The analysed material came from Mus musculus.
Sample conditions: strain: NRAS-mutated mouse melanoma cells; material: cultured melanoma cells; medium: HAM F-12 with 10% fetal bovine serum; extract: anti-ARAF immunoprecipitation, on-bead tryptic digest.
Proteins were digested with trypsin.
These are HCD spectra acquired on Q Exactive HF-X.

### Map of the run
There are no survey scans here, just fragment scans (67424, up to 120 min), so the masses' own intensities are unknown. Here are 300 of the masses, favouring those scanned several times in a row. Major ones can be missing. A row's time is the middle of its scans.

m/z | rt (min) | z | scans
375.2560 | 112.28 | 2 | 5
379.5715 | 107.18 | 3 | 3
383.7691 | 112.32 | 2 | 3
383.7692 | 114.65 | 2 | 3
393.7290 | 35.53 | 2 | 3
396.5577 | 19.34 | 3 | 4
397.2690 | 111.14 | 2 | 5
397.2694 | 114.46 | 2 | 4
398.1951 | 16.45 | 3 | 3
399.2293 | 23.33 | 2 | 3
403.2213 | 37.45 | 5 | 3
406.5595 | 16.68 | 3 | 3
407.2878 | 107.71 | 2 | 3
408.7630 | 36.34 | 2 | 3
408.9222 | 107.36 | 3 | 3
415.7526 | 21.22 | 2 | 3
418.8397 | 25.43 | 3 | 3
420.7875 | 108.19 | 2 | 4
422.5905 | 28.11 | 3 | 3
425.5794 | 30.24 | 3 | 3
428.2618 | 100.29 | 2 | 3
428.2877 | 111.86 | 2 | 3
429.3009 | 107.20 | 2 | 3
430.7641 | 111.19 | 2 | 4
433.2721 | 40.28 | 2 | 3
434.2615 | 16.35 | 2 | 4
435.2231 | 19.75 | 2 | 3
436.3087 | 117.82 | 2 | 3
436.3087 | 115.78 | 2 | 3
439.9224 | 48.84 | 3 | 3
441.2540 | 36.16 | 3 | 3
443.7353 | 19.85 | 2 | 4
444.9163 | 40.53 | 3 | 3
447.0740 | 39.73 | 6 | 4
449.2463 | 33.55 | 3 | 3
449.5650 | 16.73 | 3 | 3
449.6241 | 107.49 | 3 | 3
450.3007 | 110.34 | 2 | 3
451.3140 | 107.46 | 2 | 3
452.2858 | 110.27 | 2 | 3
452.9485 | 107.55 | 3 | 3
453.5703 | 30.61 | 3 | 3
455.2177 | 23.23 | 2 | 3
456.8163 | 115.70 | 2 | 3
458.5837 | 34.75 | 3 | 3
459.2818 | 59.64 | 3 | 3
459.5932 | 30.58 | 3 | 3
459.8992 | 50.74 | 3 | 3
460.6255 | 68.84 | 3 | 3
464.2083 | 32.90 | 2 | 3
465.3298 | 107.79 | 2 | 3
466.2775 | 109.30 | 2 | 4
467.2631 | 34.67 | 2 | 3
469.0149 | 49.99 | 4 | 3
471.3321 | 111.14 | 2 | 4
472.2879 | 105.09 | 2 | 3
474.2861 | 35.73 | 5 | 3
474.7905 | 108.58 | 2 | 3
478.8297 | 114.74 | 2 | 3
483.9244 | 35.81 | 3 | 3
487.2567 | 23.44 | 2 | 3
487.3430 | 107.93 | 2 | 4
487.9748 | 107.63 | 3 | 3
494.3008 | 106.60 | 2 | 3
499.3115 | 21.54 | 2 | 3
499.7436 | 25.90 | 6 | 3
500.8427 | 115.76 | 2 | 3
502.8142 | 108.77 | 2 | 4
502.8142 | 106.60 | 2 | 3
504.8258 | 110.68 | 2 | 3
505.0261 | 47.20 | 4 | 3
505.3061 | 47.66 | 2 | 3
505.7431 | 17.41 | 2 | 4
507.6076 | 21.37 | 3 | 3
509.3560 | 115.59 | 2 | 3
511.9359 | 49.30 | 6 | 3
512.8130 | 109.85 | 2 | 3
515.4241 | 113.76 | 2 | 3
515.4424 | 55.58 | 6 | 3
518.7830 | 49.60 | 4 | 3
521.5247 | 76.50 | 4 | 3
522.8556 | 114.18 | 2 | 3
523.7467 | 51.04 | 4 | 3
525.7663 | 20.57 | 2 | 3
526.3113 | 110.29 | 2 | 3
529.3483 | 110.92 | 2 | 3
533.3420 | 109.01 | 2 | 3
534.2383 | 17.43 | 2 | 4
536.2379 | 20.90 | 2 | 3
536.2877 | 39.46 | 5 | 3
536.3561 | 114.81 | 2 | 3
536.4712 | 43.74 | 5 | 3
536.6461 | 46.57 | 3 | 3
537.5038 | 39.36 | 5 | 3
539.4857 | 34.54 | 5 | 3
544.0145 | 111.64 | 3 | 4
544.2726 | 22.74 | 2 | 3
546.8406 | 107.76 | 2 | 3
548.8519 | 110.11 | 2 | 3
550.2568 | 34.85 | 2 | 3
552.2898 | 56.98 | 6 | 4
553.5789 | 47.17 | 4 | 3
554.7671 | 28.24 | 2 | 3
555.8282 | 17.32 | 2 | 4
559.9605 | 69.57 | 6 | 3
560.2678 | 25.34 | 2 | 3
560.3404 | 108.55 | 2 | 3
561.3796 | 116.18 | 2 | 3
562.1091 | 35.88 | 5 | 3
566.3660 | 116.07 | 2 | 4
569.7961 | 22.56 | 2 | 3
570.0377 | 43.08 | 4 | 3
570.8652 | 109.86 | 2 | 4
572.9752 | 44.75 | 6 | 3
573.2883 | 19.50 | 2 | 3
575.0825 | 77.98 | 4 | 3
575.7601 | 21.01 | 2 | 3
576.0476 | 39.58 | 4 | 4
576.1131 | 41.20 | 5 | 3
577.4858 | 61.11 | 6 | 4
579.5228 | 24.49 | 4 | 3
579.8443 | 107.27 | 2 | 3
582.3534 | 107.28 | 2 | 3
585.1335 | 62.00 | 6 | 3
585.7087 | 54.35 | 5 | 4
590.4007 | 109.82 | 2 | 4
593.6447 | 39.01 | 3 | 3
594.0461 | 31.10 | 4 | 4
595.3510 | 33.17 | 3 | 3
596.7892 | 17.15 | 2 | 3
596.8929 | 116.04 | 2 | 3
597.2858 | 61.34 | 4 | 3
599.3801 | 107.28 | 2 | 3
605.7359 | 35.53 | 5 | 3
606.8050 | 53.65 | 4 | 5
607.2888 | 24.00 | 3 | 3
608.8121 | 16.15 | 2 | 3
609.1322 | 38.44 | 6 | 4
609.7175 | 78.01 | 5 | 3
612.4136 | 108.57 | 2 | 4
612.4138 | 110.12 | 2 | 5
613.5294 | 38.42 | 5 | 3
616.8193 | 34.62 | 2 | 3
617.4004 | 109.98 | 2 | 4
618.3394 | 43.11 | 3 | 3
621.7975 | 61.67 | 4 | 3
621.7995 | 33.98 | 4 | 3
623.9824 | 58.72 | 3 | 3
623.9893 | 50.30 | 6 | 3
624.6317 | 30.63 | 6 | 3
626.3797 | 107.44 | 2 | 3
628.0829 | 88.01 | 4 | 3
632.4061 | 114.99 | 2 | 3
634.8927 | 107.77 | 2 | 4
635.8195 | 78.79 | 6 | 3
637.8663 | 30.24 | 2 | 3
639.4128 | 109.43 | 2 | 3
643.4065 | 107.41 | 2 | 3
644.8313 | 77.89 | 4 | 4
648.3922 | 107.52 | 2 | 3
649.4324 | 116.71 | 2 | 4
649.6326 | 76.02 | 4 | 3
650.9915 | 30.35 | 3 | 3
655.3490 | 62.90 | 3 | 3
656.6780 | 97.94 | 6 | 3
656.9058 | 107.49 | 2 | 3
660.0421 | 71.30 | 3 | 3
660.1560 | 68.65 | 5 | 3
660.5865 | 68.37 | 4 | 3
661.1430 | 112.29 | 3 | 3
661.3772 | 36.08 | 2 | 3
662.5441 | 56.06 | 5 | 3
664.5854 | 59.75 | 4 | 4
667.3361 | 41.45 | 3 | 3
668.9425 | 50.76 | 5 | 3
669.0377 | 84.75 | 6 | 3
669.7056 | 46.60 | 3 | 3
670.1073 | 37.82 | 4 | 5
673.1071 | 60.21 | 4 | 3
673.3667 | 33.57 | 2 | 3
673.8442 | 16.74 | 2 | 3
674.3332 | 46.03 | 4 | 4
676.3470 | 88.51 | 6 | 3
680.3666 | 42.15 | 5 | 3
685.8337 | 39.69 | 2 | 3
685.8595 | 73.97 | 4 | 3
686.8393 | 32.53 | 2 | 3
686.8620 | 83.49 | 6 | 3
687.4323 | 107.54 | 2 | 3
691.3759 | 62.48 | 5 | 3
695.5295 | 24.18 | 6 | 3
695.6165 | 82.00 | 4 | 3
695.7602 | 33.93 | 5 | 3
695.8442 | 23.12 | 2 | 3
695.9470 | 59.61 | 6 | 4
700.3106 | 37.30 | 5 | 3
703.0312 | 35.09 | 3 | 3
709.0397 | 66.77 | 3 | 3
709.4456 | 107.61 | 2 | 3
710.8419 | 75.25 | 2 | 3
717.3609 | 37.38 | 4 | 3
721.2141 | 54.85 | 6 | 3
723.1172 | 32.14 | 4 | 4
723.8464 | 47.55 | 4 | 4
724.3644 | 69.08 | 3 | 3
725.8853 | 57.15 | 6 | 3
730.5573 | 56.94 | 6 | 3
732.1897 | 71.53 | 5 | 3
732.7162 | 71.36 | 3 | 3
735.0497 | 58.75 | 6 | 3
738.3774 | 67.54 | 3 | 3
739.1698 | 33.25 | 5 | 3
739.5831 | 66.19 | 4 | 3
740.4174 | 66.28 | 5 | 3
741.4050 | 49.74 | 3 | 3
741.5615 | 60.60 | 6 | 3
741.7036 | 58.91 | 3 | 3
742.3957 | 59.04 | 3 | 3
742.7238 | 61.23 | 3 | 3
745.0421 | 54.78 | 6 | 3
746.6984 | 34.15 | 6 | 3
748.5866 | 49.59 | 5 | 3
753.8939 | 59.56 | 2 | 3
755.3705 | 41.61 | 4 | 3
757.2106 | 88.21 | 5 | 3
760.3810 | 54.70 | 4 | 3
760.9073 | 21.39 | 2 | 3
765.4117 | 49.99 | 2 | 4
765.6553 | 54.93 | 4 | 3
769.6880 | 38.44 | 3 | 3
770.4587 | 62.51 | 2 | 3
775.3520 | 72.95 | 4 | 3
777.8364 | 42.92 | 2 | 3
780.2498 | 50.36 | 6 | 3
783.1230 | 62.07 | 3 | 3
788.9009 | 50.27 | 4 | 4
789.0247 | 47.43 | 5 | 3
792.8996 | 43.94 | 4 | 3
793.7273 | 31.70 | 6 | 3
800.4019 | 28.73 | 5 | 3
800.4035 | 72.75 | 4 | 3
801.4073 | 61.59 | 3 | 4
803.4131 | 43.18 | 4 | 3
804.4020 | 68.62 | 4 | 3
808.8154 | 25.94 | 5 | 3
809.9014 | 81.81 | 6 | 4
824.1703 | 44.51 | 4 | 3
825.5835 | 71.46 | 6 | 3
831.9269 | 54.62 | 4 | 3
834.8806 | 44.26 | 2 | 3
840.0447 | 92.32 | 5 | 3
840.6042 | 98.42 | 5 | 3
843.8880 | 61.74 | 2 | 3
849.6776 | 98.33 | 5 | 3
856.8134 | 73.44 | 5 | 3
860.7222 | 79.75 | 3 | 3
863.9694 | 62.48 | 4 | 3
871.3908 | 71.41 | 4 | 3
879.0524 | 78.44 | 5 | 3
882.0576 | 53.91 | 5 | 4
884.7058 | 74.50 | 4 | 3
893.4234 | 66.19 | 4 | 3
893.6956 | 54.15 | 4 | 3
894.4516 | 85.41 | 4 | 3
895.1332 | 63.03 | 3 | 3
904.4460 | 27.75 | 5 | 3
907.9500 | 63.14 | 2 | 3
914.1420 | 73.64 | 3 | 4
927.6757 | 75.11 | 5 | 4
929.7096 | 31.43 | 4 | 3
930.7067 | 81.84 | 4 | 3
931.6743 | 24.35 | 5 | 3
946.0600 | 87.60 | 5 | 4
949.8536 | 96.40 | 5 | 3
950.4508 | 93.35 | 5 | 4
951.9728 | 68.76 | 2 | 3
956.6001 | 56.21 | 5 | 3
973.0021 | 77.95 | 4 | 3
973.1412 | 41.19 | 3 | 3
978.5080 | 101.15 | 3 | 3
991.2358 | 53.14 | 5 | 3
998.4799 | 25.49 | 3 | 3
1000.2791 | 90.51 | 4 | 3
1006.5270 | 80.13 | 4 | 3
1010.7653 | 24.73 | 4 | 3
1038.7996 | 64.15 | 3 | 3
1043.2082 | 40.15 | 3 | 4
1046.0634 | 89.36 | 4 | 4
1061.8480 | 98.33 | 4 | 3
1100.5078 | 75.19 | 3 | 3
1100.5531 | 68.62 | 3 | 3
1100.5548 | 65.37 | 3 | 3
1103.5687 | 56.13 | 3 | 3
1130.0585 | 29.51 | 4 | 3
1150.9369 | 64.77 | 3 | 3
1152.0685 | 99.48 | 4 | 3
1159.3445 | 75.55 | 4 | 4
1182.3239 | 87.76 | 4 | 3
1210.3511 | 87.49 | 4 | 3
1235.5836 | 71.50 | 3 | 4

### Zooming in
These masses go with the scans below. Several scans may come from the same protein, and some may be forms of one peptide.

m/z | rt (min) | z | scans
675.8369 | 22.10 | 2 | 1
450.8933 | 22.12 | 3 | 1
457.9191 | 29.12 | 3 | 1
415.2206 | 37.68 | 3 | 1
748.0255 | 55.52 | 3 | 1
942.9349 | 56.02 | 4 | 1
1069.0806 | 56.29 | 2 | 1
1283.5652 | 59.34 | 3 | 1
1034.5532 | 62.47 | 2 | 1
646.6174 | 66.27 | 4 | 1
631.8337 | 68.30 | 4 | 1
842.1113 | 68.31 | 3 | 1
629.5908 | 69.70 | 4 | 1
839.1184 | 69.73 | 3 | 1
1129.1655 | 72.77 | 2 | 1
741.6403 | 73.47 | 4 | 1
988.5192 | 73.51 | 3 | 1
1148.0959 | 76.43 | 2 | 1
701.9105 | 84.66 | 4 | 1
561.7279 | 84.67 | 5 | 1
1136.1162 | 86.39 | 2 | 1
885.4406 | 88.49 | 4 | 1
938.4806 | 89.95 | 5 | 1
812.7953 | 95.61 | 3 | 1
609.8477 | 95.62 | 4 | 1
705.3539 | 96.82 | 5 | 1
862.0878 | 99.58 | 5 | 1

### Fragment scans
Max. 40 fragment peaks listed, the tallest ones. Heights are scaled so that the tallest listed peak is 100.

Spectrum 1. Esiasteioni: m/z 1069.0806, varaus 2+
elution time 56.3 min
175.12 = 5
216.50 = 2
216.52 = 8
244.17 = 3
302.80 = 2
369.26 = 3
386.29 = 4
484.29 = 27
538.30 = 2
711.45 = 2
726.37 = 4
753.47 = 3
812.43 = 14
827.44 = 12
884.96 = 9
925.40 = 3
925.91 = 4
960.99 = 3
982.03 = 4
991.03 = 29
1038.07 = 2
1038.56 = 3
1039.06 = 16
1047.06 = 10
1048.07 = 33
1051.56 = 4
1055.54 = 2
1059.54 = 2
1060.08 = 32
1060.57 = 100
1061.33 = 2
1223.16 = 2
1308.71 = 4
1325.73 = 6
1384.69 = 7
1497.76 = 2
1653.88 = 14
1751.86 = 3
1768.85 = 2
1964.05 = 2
Peaks accounted for:
  175.12 y1
  369.26 b3
  484.29 b4
  753.47 b6
  812.43 y6
  827.44 y14++
  884.96 y15++
  982.03 b17++
  1060.08 parent-H2O++
  1060.57 parent-NH3++
  1308.71 b12-NH3
  1325.73 b12
  1384.69 y12
  1653.88 y14
  1751.86 y15-NH3
Peptide candidates: {"IVRDIRPGAAFEPTYIYR": "90%"}

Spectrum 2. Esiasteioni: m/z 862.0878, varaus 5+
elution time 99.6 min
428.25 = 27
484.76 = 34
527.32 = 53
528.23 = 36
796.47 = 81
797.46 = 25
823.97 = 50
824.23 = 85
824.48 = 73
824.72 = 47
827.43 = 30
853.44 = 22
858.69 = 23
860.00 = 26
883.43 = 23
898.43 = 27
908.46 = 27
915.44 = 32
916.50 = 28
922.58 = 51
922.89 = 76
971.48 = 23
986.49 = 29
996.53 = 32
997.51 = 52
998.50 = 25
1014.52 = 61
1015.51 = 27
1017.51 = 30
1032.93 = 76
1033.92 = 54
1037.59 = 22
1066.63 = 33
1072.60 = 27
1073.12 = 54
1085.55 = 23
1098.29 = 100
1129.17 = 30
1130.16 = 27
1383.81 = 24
Peaks accounted for:
  428.25 internal-KEGL
  528.23 internal-PVSED
  796.47 y7
  858.69 parent-NH3^5
  898.43 b8-NH3
  915.44 b8
  922.58 y25+++
  996.53 b9-H2O
  997.51 b9-NH3
  1014.52 b9
  1032.93 y28+++
  1098.29 y30+++
  1129.17 y20++
Peptide candidates: {"QMEVKEGLVPVSEDPVAIKIAELLETVTLIHKPVSLQPR": "60%"}

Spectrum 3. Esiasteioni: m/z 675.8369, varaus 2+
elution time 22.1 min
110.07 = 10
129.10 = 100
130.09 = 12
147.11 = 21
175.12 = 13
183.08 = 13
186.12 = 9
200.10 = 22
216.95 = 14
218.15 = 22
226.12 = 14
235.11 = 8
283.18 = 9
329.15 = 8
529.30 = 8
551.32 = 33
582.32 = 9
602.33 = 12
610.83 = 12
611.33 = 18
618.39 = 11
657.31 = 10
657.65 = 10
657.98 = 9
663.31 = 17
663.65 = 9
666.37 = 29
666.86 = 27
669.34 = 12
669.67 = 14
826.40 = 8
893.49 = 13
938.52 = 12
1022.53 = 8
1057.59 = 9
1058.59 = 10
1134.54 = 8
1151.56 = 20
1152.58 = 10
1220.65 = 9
Peaks accounted for:
  129.10 y1-H2O
  130.09 y1-NH3
  147.11 y1
  183.08 b2-NH3
  200.10 b2
  218.15 y2
  329.15 b3
  893.49 y7
  1022.53 y8
  1134.54 y9-NH3
  1151.56 y9
Peptide candidates: {"AQEEYERVQAK": "99%"}

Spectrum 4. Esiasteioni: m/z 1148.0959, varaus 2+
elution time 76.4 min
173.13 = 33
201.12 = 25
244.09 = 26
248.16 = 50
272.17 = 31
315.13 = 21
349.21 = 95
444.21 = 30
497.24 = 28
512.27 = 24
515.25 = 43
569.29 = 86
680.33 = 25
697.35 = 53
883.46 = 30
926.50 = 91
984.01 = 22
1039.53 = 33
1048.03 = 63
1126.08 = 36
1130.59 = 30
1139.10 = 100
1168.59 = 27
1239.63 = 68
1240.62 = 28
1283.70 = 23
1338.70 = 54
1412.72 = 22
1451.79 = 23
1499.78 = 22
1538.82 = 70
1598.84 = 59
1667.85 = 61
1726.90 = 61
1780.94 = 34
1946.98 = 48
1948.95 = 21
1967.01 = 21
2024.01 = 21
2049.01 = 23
Peaks accounted for:
  173.13 a2
  201.12 b2
  244.09 internal-QD
  248.16 y2
  315.13 internal-QDA
  349.21 y3
  444.21 b4
  497.24 b5-H2O
  512.27 y4
  515.25 b5
  569.29 y5
  680.33 y6-NH3
  697.35 y6
  883.46 y8
  926.50 y17++
  984.01 y18++
  1039.53 b10-NH3
  1048.03 y19++
  1139.10 parent-H2O++
  1168.59 y10
  1239.63 y11
  1283.70 b12
  1338.70 y12
  1412.72 b13
  1451.79 y13
  1499.78 b14
  1538.82 y14
  1598.84 b15
  1667.85 y15
  1726.90 b16
  1780.94 y16
  1946.98 b18
  1967.01 y18
Peptide candidates: {"TVQDALESLVARESVQGYTTK": "99%"}

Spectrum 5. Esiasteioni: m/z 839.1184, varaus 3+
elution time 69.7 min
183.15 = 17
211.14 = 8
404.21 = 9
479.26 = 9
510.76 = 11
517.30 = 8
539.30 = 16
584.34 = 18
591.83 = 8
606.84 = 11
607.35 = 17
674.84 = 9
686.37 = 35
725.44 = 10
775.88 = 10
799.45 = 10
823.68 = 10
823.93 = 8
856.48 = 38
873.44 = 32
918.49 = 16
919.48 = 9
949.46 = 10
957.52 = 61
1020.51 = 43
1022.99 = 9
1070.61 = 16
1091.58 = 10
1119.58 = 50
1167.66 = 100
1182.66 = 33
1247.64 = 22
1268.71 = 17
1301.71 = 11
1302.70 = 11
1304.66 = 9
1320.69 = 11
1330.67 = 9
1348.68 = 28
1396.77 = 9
Peaks accounted for:
  183.15 internal-PI-CO
  211.14 internal-PI
  479.26 y9++
  510.76 b9++
  539.30 y5
  584.34 y11++
  674.84 b12++
  686.37 y6
  799.45 y7
  856.48 y8
  873.44 b8
  957.52 y9
  1020.51 b9
  1070.61 y10
  1091.58 a10
  1119.58 b10
  1167.66 y11
  1247.64 b11
  1268.71 y12
  1320.69 a12
  1330.67 b12-H2O
  1348.68 b12
  1396.77 y13
Peptide candidates: {"TSITRQADFVQTPITGIFGGHIR": "99%"}

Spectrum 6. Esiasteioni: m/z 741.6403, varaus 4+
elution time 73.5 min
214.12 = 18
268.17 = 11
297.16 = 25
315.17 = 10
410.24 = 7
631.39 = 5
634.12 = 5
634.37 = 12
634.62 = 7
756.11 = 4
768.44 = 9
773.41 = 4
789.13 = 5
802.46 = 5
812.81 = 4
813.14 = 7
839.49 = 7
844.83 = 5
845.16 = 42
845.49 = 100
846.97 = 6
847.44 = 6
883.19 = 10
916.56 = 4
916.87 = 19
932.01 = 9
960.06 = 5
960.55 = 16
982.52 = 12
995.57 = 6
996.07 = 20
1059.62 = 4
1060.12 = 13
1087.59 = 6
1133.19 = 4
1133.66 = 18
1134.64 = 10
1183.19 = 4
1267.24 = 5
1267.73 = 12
Peaks accounted for:
  773.41 y14++
  932.01 y17++
  982.52 y18++
  1087.59 y20++
Peptide candidates: {"QADFVQTPITGIFGGHIRSVVYQQSSK": "60%"}

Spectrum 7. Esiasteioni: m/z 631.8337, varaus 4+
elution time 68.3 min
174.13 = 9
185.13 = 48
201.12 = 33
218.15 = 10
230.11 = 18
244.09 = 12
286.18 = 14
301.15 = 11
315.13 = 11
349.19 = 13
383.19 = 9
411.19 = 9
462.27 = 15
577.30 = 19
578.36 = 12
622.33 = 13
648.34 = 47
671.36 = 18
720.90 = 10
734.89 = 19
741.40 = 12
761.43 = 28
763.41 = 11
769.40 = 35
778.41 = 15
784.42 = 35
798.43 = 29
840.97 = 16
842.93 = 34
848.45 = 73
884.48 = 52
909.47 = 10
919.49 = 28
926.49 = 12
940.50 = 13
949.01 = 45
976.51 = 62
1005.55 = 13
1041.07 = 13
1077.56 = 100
Relative to scan 4, the neutral mass is about 229.13 Da heavier. The peaks in common include scan 4's b2. Moved by the same mass, divided by the ion's charge: that scan's y5 to 798.43 (y7 here), y6 to 926.49 (y8 here), y17++ to 1041.07 (y19++ here).
Peaks accounted for:
  201.12 b2
  315.13 internal-QDA
  578.36 y5
  734.89 y13++
  784.42 y14++
  798.43 y7
  840.97 y15++
  884.48 y16++
  909.47 y8-NH3
  926.49 y8
  940.50 y17-NH3++
  949.01 y17++
  1005.55 y18++
  1041.07 y19++
Peptide candidates: {"TVQDALESLVARESVQGYTTKTK": "90%"}
Likely interfering peptide: AITGASLADIMAK, 2+, precursor 631.34. Ions: b2 185.13, y2 218.15, b3 286.18, y3 349.19, y4 462.27, y5 577.30, y6 648.34, y7 761.43, y8 848.45, y9 919.49, y10 976.51, y11 1077.56

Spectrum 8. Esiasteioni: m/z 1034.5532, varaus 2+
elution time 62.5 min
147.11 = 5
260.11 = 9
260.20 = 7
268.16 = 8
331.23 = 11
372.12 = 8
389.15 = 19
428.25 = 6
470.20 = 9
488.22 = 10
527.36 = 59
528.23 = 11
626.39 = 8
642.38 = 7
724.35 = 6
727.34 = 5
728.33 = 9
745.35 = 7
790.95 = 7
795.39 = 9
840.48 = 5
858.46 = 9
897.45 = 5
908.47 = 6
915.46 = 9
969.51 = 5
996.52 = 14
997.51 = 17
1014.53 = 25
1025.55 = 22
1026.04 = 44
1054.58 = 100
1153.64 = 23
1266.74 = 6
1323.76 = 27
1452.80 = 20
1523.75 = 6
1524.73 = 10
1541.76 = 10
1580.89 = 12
Peaks accounted for:
  147.11 y1
  260.11 b2
  260.20 y2
  268.16 internal-PVA
  331.23 y3
  372.12 b3-NH3
  389.15 b3
  428.25 internal-KEGL
  470.20 b4-H2O
  488.22 b4
  527.36 y5
  642.38 y6
  727.34 b6-H2O
  728.33 b6-NH3
  745.35 b6
  790.95 y15++
  840.48 y16++
  858.46 y8
  897.45 b8-H2O
  915.46 b8
  996.52 b9-H2O
  997.51 b9-NH3
  1014.53 b9
  1025.55 parent-H2O++
  1026.04 parent-NH3++
  1054.58 y10
  1153.64 y11
  1266.74 y12
  1323.76 y13
  1452.80 y14
  1523.75 b14-H2O
  1524.73 b14-NH3
  1541.76 b14
  1580.89 y15
Peptide candidates: {"QMEVKEGLVPVSEDPVAIK": "99%"}

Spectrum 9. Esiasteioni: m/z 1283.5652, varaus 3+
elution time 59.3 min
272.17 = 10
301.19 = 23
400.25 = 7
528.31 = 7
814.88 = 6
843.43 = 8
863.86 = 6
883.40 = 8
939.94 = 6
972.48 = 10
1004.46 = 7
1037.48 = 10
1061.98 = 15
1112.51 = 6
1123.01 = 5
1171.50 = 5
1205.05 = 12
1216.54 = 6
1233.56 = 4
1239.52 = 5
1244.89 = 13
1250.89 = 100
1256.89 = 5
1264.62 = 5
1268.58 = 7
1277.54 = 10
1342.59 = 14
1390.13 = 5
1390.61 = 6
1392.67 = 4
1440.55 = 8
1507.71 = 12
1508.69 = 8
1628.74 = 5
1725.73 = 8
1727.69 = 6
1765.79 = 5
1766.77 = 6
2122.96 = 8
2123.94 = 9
Peaks accounted for:
  301.19 y3
  400.25 y4
  528.31 y5
  814.88 y15-H3PO4++
  843.43 y7
  863.86 y15++
  883.40 b16++
  939.94 b17++
  972.48 y8
  1004.46 b18++
  1037.48 b10
  1061.98 b19++
  1112.51 b20++
  1171.50 y20++
  1205.05 b22++
  1216.54 y10
  1233.56 b23++
  1250.89 parent-H3PO4+++
  1277.54 parent-H2O+++
  1342.59 y12-H3PO4
  1390.13 b26-H3PO4++
  1392.67 b13
  1440.55 y12
  1507.71 b14
  1628.74 y15-H3PO4
  1765.79 b16
  2122.96 b19
Peptide candidates: {"HSVSNGPRSDLIEDEELEDTGKGS(ph)EDEWEQVGPK": "90%"}

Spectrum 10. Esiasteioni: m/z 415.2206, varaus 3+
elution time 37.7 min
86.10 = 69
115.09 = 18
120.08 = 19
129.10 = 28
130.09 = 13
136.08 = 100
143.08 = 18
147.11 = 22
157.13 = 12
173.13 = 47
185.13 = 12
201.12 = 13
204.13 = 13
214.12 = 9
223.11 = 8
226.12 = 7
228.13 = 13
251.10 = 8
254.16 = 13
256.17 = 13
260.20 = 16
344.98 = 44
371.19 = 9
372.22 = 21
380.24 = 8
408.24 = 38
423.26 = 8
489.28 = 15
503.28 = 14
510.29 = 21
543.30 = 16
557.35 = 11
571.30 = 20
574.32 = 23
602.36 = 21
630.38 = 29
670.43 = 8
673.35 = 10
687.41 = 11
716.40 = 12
Peaks accounted for:
  86.10 Imm-L/I
  129.10 y1-H2O
  130.09 y1-NH3
  136.08 Imm-Y
  147.11 y1
  223.11 internal-YS-CO
  251.10 internal-YS
  254.16 b2
  260.20 y2
  380.24 a4
  408.24 b4
  423.26 y3
  510.29 y4
  543.30 a5
  571.30 b5
  673.35 y5
Peptide candidates: {"RPPGYYSYLK": "99%"}

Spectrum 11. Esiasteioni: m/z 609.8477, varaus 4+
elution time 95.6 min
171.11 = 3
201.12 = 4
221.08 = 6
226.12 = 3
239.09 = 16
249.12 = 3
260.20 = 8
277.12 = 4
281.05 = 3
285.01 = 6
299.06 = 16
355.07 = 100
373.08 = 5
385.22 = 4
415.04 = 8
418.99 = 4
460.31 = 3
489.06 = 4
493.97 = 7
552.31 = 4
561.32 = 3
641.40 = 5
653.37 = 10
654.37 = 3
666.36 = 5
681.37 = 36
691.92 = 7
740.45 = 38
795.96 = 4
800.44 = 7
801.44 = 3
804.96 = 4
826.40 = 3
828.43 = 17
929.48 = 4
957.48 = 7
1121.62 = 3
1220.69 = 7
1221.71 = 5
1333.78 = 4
Peaks accounted for:
  201.12 a2
  226.12 internal-PGA
  260.20 y2
  385.22 b3
  460.31 y4
  493.97 y12+++
  641.40 y10++
  653.37 a7
  681.37 b7
  691.92 y11++
  740.45 y12++
  795.96 y13-H2O++
  800.44 a8
  804.96 y13++
  828.43 b8
  929.48 a9
  957.48 b9
Peptide candidates: {"DIRPGAAFEPTYIYRLLTVIK": "90%"}

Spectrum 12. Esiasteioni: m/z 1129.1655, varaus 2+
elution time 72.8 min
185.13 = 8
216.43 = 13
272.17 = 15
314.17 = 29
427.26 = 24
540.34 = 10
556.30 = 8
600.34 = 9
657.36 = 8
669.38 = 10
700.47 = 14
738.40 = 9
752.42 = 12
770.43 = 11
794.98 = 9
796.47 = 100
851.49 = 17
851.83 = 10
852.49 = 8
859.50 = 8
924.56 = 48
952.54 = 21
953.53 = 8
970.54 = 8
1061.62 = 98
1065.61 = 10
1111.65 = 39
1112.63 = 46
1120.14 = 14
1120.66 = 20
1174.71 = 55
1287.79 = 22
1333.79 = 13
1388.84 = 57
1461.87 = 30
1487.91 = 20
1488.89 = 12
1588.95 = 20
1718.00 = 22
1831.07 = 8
Peaks accounted for:
  185.13 b2
  272.17 y2
  314.17 b3
  427.26 b4
  540.34 b5
  600.34 y5
  669.38 b6
  752.42 b7-H2O
  770.43 b7
  794.98 y14++
  796.47 y7
  851.49 b8-H2O
  859.50 y15++
  924.56 y8
  952.54 b9-H2O
  970.54 b9
  1061.62 y9
  1065.61 b10-H2O
  1120.66 parent-NH3++
  1174.71 y10
  1287.79 y11
  1333.79 b12
  1388.84 y12
  1461.87 b13
  1487.91 y13
  1588.95 y14
  1718.00 y15
  1831.07 y16
Peptide candidates: {"IAELLETVTLIHKPVSLQPR": "99%"}

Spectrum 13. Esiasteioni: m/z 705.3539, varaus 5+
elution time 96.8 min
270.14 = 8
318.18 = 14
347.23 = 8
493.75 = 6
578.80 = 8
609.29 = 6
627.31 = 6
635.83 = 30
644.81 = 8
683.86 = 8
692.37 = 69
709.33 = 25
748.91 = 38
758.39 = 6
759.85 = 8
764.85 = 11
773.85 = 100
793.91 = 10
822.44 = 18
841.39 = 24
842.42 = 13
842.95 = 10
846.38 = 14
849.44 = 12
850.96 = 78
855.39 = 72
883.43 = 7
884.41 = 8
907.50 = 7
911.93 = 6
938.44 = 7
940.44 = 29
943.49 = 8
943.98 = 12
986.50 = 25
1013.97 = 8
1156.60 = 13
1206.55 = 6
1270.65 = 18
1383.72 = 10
Peaks accounted for:
  270.14 b3-H2O
  318.18 internal-LGF
  347.23 y3
  493.75 y8++
  578.80 y10++
  609.29 b11++
  627.31 y11-NH3++
  635.83 y11++
  644.81 b12++
  692.37 y12++
  709.33 b13++
  748.91 y13++
  764.85 b14-H2O++
  773.85 b14++
  822.44 y14++
  846.38 b15-H2O++
  849.44 y7
  850.96 y15++
  855.39 b15++
  907.50 y16++
  911.93 b16++
  940.44 b17++
  986.50 y8
  1013.97 b18++
  1156.60 y10
  1270.65 y11
Peptide candidates: {"SSLSEKGRQEDAEEYLGFILNGLHEEMLSLK": "90%"}

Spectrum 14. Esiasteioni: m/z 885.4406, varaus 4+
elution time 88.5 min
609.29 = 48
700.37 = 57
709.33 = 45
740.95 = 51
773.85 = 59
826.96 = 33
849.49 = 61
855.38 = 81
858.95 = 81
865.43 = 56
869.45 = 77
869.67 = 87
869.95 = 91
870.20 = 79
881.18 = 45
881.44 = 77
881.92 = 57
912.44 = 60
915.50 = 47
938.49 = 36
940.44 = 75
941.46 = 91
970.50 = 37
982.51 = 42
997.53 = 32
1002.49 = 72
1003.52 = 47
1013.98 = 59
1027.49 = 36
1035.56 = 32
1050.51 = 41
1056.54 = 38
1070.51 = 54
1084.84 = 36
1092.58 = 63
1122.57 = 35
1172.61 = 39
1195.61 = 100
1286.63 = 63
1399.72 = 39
Compared with scan 13, the neutral mass is about 16.00 Da heavier. Shared peaks include scan 13's b11++, b13++, b14++, b15++, b17++ and b18++. Moved by the same mass, divided by the ion's charge: scan 13's y7 to 865.43, y8 to 1002.49, y10 to 1172.61, y11 to 1286.63, y12++ to 700.37.
Peaks accounted for:
  609.29 b11++
  700.37 y12++
  709.33 b13++
  773.85 b14++
  855.38 b15++
  858.95 y15++
  865.43 y7
  881.18 parent-NH3++++
  881.44 parent-NH3++++ M+1
  915.50 y16++
  938.49 y8-CH4SO
  940.44 b17++
  1002.49 y8
  1013.98 b18++
  1070.51 b19++
  1172.61 y10
  1286.63 y11
  1399.72 y12
Peptide candidates: {"SSLSEKGRQEDAEEYLGFILNGLHEEM(ox)LSLK": "90%"}

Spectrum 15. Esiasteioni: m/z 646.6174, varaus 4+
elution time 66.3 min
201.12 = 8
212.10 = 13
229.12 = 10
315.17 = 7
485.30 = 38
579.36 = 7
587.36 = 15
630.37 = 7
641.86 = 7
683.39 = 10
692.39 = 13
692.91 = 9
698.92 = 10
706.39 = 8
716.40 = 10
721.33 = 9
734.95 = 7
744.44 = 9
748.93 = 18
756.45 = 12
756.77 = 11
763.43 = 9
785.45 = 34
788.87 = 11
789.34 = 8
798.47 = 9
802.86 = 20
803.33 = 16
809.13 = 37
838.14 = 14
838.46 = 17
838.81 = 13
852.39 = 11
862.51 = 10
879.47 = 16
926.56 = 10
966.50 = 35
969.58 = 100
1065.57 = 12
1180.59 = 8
Peaks accounted for: none
Peptide candidates: unassigned

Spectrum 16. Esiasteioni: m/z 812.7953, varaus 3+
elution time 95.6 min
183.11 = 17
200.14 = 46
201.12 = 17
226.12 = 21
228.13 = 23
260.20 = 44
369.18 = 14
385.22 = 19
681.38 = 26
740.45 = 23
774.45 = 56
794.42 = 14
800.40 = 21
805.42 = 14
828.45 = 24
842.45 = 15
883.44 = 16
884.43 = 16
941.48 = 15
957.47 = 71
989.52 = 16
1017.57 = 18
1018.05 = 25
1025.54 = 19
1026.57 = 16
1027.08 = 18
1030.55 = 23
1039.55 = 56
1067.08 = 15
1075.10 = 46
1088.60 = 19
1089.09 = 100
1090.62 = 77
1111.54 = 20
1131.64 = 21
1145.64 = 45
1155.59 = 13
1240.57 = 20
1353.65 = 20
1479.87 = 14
The same neutral mass as scan 11, at another charge and at about the same time. Shared peaks include scan 11's b3, b7, b8, b9, y2 and y12++.
Peaks accounted for:
  201.12 a2
  226.12 internal-PGA
  260.20 y2
  385.22 b3
  681.38 b7
  740.45 y12++
  774.45 y20+++
  794.42 internal-PTYIYR
  828.45 b8
  957.47 b9
  1017.57 y18-H2O++
  1018.05 y18-NH3++
  1026.57 y18++
  1030.55 b18-H2O++
  1039.55 b18++
  1089.09 b19++
  1145.64 b20++
  1155.59 b11
  1479.87 y12
Peptide candidates: {"DIRPGAAFEPTYIYRLLTVIK": "90%"}

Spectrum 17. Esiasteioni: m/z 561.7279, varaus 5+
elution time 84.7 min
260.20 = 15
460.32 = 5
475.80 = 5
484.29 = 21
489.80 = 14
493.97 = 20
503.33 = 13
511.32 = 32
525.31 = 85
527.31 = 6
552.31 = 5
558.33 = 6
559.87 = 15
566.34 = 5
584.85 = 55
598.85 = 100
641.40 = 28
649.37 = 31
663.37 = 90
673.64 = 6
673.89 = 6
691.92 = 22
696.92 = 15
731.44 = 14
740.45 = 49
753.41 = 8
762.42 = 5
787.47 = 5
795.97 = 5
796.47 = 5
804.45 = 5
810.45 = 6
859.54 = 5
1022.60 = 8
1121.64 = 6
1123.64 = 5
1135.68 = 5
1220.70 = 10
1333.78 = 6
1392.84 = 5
Compared with scan 11, the neutral mass is about 368.24 Da heavier. Shared peaks include that scan's y2, y4, y10++, y11++, y12++ and y12+++.
Peaks accounted for:
  260.20 y2
  460.32 y4
  484.29 b4
  489.80 b9++
  493.97 y12+++
  503.33 y8++
  525.31 b10++
  559.87 y9++
  598.85 b11++
  641.40 y10++
  663.37 b12++
  691.92 y11++
  731.44 y12-H2O++
  740.45 y12++
  753.41 b14-H2O++
  762.42 b14++
  795.97 y13-H2O++
  796.47 y13-H2O++ M+1
Peptide candidates: {"IVRDIRPGAAFEPTYIYRLLTVIK": "90%"}

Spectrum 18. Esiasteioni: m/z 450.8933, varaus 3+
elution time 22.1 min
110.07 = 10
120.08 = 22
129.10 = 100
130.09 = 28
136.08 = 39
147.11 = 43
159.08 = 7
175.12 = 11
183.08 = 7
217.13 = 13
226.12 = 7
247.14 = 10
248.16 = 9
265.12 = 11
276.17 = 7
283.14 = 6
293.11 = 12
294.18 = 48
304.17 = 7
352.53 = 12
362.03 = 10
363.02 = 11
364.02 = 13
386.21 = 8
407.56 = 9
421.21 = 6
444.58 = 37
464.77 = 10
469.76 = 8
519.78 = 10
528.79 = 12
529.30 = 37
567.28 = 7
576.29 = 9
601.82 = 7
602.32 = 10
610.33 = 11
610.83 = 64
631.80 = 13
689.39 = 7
Peaks accounted for:
  129.10 y1-H2O
  130.09 y1-NH3
  136.08 Imm-Y
  147.11 y1
  183.08 b2-NH3
  567.28 y9-H2O++
  576.29 y9++
  631.80 y10-NH3++
Peptide candidates: {"AQEEYERVQAK": "60%", "ISAEREQENFK": "10%"}
Different peptides fit this precursor.

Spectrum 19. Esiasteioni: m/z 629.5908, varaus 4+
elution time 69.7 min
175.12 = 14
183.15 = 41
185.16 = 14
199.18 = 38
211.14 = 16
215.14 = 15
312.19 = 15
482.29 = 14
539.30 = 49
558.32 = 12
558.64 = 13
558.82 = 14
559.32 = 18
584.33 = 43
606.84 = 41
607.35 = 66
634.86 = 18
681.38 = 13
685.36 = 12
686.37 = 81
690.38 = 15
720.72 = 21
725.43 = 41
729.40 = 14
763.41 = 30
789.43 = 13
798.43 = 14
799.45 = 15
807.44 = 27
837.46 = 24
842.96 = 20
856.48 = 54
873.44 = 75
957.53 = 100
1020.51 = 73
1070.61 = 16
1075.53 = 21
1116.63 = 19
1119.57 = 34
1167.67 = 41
Same neutral mass as scan 5, in a different charge state and at about the same time. Shared peaks include scan 5's y5, y6, y7, y8, y9, y10, y11 and y11++.
Peaks accounted for:
  175.12 y1
  183.15 internal-PI-CO
  211.14 internal-PI
  215.14 internal-IT
  312.19 internal-TPI
  482.29 y4
  539.30 y5
  559.32 b5
  584.33 y11++
  634.86 y12++
  686.37 y6
  690.38 y13-NH3++
  799.45 y7
  856.48 y8
  873.44 b8
  957.53 y9
  1020.51 b9
  1070.61 y10
  1119.57 b10
  1167.67 y11
Peptide candidates: {"TSITRQADFVQTPITGIFGGHIR": "99%"}

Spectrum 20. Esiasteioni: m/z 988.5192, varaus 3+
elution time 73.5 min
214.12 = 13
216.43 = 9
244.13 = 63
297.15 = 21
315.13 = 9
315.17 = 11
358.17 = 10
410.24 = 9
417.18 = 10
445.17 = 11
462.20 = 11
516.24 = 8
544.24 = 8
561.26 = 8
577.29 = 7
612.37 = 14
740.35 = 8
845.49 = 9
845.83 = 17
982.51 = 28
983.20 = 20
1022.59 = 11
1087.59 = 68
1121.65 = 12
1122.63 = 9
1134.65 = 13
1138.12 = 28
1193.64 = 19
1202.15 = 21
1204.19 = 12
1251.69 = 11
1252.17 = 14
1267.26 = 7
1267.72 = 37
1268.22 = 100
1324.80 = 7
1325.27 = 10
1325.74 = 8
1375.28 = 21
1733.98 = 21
Peaks accounted for:
  315.13 b3
  445.17 b4-NH3
  462.20 b4
  544.24 b5-NH3
  561.26 b5
  577.29 y5
  740.35 y6
  982.51 y18++
  1087.59 y20++
  1138.12 y21++
  1193.64 y22-NH3++
  1202.15 y22++
  1251.69 y23++
Peptide candidates: {"QADFVQTPITGIFGGHIRSVVYQQSSK": "90%"}

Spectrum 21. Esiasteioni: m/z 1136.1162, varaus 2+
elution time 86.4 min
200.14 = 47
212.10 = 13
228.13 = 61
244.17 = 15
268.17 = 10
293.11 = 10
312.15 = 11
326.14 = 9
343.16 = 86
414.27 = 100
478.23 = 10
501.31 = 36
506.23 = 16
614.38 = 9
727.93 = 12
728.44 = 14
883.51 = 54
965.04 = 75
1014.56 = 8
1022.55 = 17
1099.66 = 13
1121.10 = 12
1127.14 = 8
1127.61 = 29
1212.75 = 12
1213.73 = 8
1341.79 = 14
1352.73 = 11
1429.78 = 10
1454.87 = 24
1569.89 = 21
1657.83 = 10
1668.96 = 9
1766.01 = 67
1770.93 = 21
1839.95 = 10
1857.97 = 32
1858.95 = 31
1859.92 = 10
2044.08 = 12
Peaks accounted for:
  200.14 a2
  228.13 b2
  268.17 internal-PGI
  312.15 internal-PVD
  326.14 b3-NH3
  343.16 b3
  414.27 y4
  478.23 a4
  501.31 y5
  506.23 b4
  614.38 y6
  727.93 y13++
  728.44 y13++ M+1
  883.51 y16++
  965.04 y17++
  1022.55 y18++
  1099.66 y10
  1127.61 parent-NH3++
  1212.75 y11
  1341.79 y12
  1454.87 y13
  1569.89 y14
  1657.83 b14
  1668.96 y15
  1766.01 y16
  1770.93 b15
  1839.95 b16-H2O
  1857.97 b16
  2044.08 y18
Peptide candidates: {"NIDYPVDLEISRELLSPGIK": "99%"}

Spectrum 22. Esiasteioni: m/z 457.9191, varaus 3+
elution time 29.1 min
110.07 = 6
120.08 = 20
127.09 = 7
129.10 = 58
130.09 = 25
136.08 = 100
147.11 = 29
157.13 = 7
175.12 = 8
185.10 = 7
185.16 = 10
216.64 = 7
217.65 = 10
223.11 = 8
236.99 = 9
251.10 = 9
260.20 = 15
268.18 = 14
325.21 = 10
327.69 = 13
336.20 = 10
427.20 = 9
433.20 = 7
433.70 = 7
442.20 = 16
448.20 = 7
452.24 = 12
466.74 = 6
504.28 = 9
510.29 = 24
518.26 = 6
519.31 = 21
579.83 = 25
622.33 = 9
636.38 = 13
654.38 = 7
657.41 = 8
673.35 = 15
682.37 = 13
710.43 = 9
Compared with scan 10, this peptide measures about 128.10 Da heavier. The peaks in common include scan 10's y1, y2, y4 and y5.
Peaks accounted for:
  129.10 y1-H2O
  130.09 y1-NH3
  136.08 Imm-Y
  147.11 y1
  223.11 internal-YS-CO
  251.10 internal-YS
  260.20 y2
  268.18 b2-NH3
  452.24 parent-NH3+++
  466.74 b8-NH3++
  510.29 y4
  519.31 b5-NH3
  622.33 y10++
  673.35 y5
  682.37 b6-NH3
Peptide candidates: {"KRPPGYYSYLK": "99%"}

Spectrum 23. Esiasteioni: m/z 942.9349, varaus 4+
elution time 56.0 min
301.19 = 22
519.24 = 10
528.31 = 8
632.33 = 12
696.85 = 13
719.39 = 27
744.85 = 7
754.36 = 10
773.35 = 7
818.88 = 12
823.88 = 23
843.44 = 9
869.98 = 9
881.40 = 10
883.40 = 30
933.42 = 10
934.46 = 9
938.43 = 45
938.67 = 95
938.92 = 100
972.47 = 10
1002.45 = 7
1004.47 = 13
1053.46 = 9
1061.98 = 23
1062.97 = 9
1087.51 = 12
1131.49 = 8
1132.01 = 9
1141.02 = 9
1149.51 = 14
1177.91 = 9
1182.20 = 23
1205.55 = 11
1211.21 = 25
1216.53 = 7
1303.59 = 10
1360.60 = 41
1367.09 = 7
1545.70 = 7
Relative to scan 9, the neutral mass is about 79.96 Da lighter. Recurring here: scan 9's b16++, b18++, b19++, y3, y5, y7, y8 and y10. Shifted by that mass, divided by the ion's charge: that scan's y12 to 1360.60, y15++ to 823.88.
Peaks accounted for:
  301.19 y3
  519.24 b10++
  528.31 y5
  632.33 b12++
  696.85 b13++
  744.85 y13++
  754.36 b14++
  773.35 y14++
  818.88 b15++
  823.88 y15++
  843.44 y7
  881.40 y16++
  883.40 b16++
  938.43 parent-H2O++++
  938.67 parent-NH3++++
  938.92 parent-NH3++++ M+1
  972.47 y8
  1002.45 y18++
  1004.47 b18++
  1053.46 b19-NH3++
  1061.98 b19++
  1087.51 y9
  1131.49 y20++
  1132.01 b21-H2O++
  1141.02 b21++
  1182.20 y32+++
  1211.21 y33+++
  1216.53 y10
  1303.59 y11
  1360.60 y12
  1545.70 y14
Peptide candidates: {"HSVSNGPRSDLIEDEELEDTGKGSEDEWEQVGPK": "99%"}

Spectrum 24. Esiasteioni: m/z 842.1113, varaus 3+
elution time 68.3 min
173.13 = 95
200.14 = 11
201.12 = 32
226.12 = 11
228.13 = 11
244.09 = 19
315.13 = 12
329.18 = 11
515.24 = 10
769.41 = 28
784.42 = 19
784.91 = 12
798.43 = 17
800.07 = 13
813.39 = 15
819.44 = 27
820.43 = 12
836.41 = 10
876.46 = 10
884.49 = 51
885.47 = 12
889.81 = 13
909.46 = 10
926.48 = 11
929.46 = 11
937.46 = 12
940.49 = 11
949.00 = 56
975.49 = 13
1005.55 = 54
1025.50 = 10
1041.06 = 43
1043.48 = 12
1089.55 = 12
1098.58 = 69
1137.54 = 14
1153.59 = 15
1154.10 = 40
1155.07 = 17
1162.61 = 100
Same neutral mass as scan 7, in a different charge state and at about the same time. The peaks in common include scan 7's b2, y7, y8, y14++, y16++, y17++, y18++ and y19++.
Peaks accounted for:
  173.13 a2
  200.14 internal-VQ-CO
  201.12 b2
  228.13 internal-VQ
  244.09 internal-QD
  315.13 internal-QDA
  329.18 b3
  515.24 b5
  784.42 y14++
  798.43 y7
  884.49 y16++
  909.46 y8-NH3
  926.48 y8
  940.49 y17-NH3++
  949.00 y17++
  1005.55 y18++
  1041.06 y19++
  1089.55 y20-H2O++
  1098.58 y20++
  1153.59 y21-H2O++
  1154.10 y21-NH3++
  1162.61 y21++
Peptide candidates: {"TVQDALESLVARESVQGYTTKTK": "90%"}

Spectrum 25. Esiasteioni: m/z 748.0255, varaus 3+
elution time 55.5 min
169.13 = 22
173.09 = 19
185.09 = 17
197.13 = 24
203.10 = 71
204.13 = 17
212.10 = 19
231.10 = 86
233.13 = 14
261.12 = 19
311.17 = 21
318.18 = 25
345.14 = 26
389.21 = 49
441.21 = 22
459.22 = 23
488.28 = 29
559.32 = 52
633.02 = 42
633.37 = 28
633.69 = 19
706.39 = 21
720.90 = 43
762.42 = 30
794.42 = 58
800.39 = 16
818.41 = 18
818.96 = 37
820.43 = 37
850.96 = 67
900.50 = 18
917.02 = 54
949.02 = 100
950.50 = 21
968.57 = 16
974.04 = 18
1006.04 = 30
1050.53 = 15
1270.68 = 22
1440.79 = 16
Peaks accounted for:
  173.09 b2
  204.13 y2
  212.10 b3-H2O
  318.18 y3
  345.14 internal-TEN
  389.21 y4
  441.21 b5-H2O
  459.22 b5
  488.28 y5
  559.32 y6
  706.39 y7
  818.41 b8
  820.43 y8
  1050.53 y10
Peptide candidates: {"TAGTQPYVGTDTTENFAVANGK": "99%"}

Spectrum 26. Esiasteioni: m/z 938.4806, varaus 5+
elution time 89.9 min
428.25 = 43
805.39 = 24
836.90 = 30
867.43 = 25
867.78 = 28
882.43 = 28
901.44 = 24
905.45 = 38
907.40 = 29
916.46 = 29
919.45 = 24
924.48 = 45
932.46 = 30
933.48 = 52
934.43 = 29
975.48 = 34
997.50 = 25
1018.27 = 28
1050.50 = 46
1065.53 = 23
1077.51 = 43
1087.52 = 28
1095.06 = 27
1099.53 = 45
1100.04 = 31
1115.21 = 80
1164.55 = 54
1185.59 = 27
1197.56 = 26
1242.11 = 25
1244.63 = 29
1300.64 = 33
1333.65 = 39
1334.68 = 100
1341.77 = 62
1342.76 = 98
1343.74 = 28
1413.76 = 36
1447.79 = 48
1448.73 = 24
Peaks accounted for: none
Peptide candidates: none found

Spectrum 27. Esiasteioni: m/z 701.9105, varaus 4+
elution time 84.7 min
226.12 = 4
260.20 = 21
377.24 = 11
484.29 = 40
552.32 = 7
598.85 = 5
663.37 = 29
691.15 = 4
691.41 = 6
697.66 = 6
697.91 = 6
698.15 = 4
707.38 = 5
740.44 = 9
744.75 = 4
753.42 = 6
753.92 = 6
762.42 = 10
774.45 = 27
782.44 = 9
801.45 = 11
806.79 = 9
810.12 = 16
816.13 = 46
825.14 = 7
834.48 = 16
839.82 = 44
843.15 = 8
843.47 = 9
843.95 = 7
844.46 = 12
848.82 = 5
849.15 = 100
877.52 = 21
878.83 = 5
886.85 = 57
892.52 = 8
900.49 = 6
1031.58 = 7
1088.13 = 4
Same neutral mass as scan 17, in a different charge state and at about the same time. Shared peaks include scan 17's b4, b11++, b12++, b14++, y2 and y12++.
Peaks accounted for:
  226.12 internal-PGA
  260.20 y2
  377.24 b6++
  484.29 b4
  598.85 b11++
  663.37 b12++
  697.66 parent-NH3++++
  697.91 parent-NH3++++ M+1
  740.44 y12++
  744.75 b19+++
  753.42 b14-H2O++
  753.92 b14-NH3++
  762.42 b14++
  774.45 y20+++
  782.44 b20+++
  816.13 b21+++
  843.95 b15++
  844.46 b15++ M+1
  849.15 b22+++
  886.85 b23+++
  900.49 b16++
Peptide candidates: {"IVRDIRPGAAFEPTYIYRLLTVIK": "99%"}

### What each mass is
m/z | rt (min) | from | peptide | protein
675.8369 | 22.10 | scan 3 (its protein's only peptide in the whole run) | AQEEYERVQAK | Ccdc59 (rests on one peptide)
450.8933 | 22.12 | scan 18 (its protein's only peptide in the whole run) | AQEEYERVQAK (uncertain) | Ccdc59, if the peptide is right (rests on one peptide)
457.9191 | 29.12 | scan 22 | KRPPGYYSYLK | Usp10
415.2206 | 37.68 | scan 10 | RPPGYYSYLK | Usp10
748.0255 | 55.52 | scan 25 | TAGTQPYVGTDTTENFAVANGK | Usp10
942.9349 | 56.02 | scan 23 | HSVSNGPRSDLIEDEELEDTGKGSEDEWEQVGPK | Usp10
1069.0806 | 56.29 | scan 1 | IVRDIRPGAAFEPTYIYR | Usp10
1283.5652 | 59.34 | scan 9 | HSVSNGPRSDLIEDEELEDTGKGS(ph)EDEWEQVGPK | Usp10
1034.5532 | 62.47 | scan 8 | QMEVKEGLVPVSEDPVAIK | Usp10
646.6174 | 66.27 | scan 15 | unknown | -
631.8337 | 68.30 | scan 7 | TVQDALESLVARESVQGYTTKTK | Usp10
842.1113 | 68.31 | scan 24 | TVQDALESLVARESVQGYTTKTK | Usp10
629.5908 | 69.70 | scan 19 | TSITRQADFVQTPITGIFGGHIR | Usp10
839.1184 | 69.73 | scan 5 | TSITRQADFVQTPITGIFGGHIR | Usp10
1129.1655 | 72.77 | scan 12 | IAELLETVTLIHKPVSLQPR | Usp10
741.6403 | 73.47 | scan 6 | QADFVQTPITGIFGGHIRSVVYQQSSK (uncertain) | Usp10, if the peptide is right
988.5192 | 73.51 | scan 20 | QADFVQTPITGIFGGHIRSVVYQQSSK | Usp10
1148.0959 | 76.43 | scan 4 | TVQDALESLVARESVQGYTTK | Usp10
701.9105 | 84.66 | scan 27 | IVRDIRPGAAFEPTYIYRLLTVIK | Usp10
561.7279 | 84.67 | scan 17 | IVRDIRPGAAFEPTYIYRLLTVIK | Usp10
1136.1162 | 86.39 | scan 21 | NIDYPVDLEISRELLSPGIK | Usp10
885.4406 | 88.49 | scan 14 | SSLSEKGRQEDAEEYLGFILNGLHEEM(ox)LSLK | Usp10
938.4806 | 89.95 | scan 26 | unknown | -
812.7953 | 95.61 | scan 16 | DIRPGAAFEPTYIYRLLTVIK | Usp10
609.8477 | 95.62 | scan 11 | DIRPGAAFEPTYIYRLLTVIK | Usp10
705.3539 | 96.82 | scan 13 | SSLSEKGRQEDAEEYLGFILNGLHEEMLSLK | Usp10
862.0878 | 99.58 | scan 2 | QMEVKEGLVPVSEDPVAIKIAELLETVTLIHKPVSLQPR (uncertain) | Usp10, if the peptide is right

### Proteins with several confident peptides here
- Scans 1, 4, 5, 7, 8, 9, 10, 11, 12, 13, 14, 16, 17, 19, 20, 21, 22, 23, 24, 25 and 27: 15 peptides of Ubiquitin carboxyl-terminal hydrolase 10 (Usp10, P52479). These scans cover residues 152-162, 260-281, 371-409, 483-537, 547-580, 583-614, 636-658 and 697-716 of its 792 residues. Scans 2 and 6 may belong here too.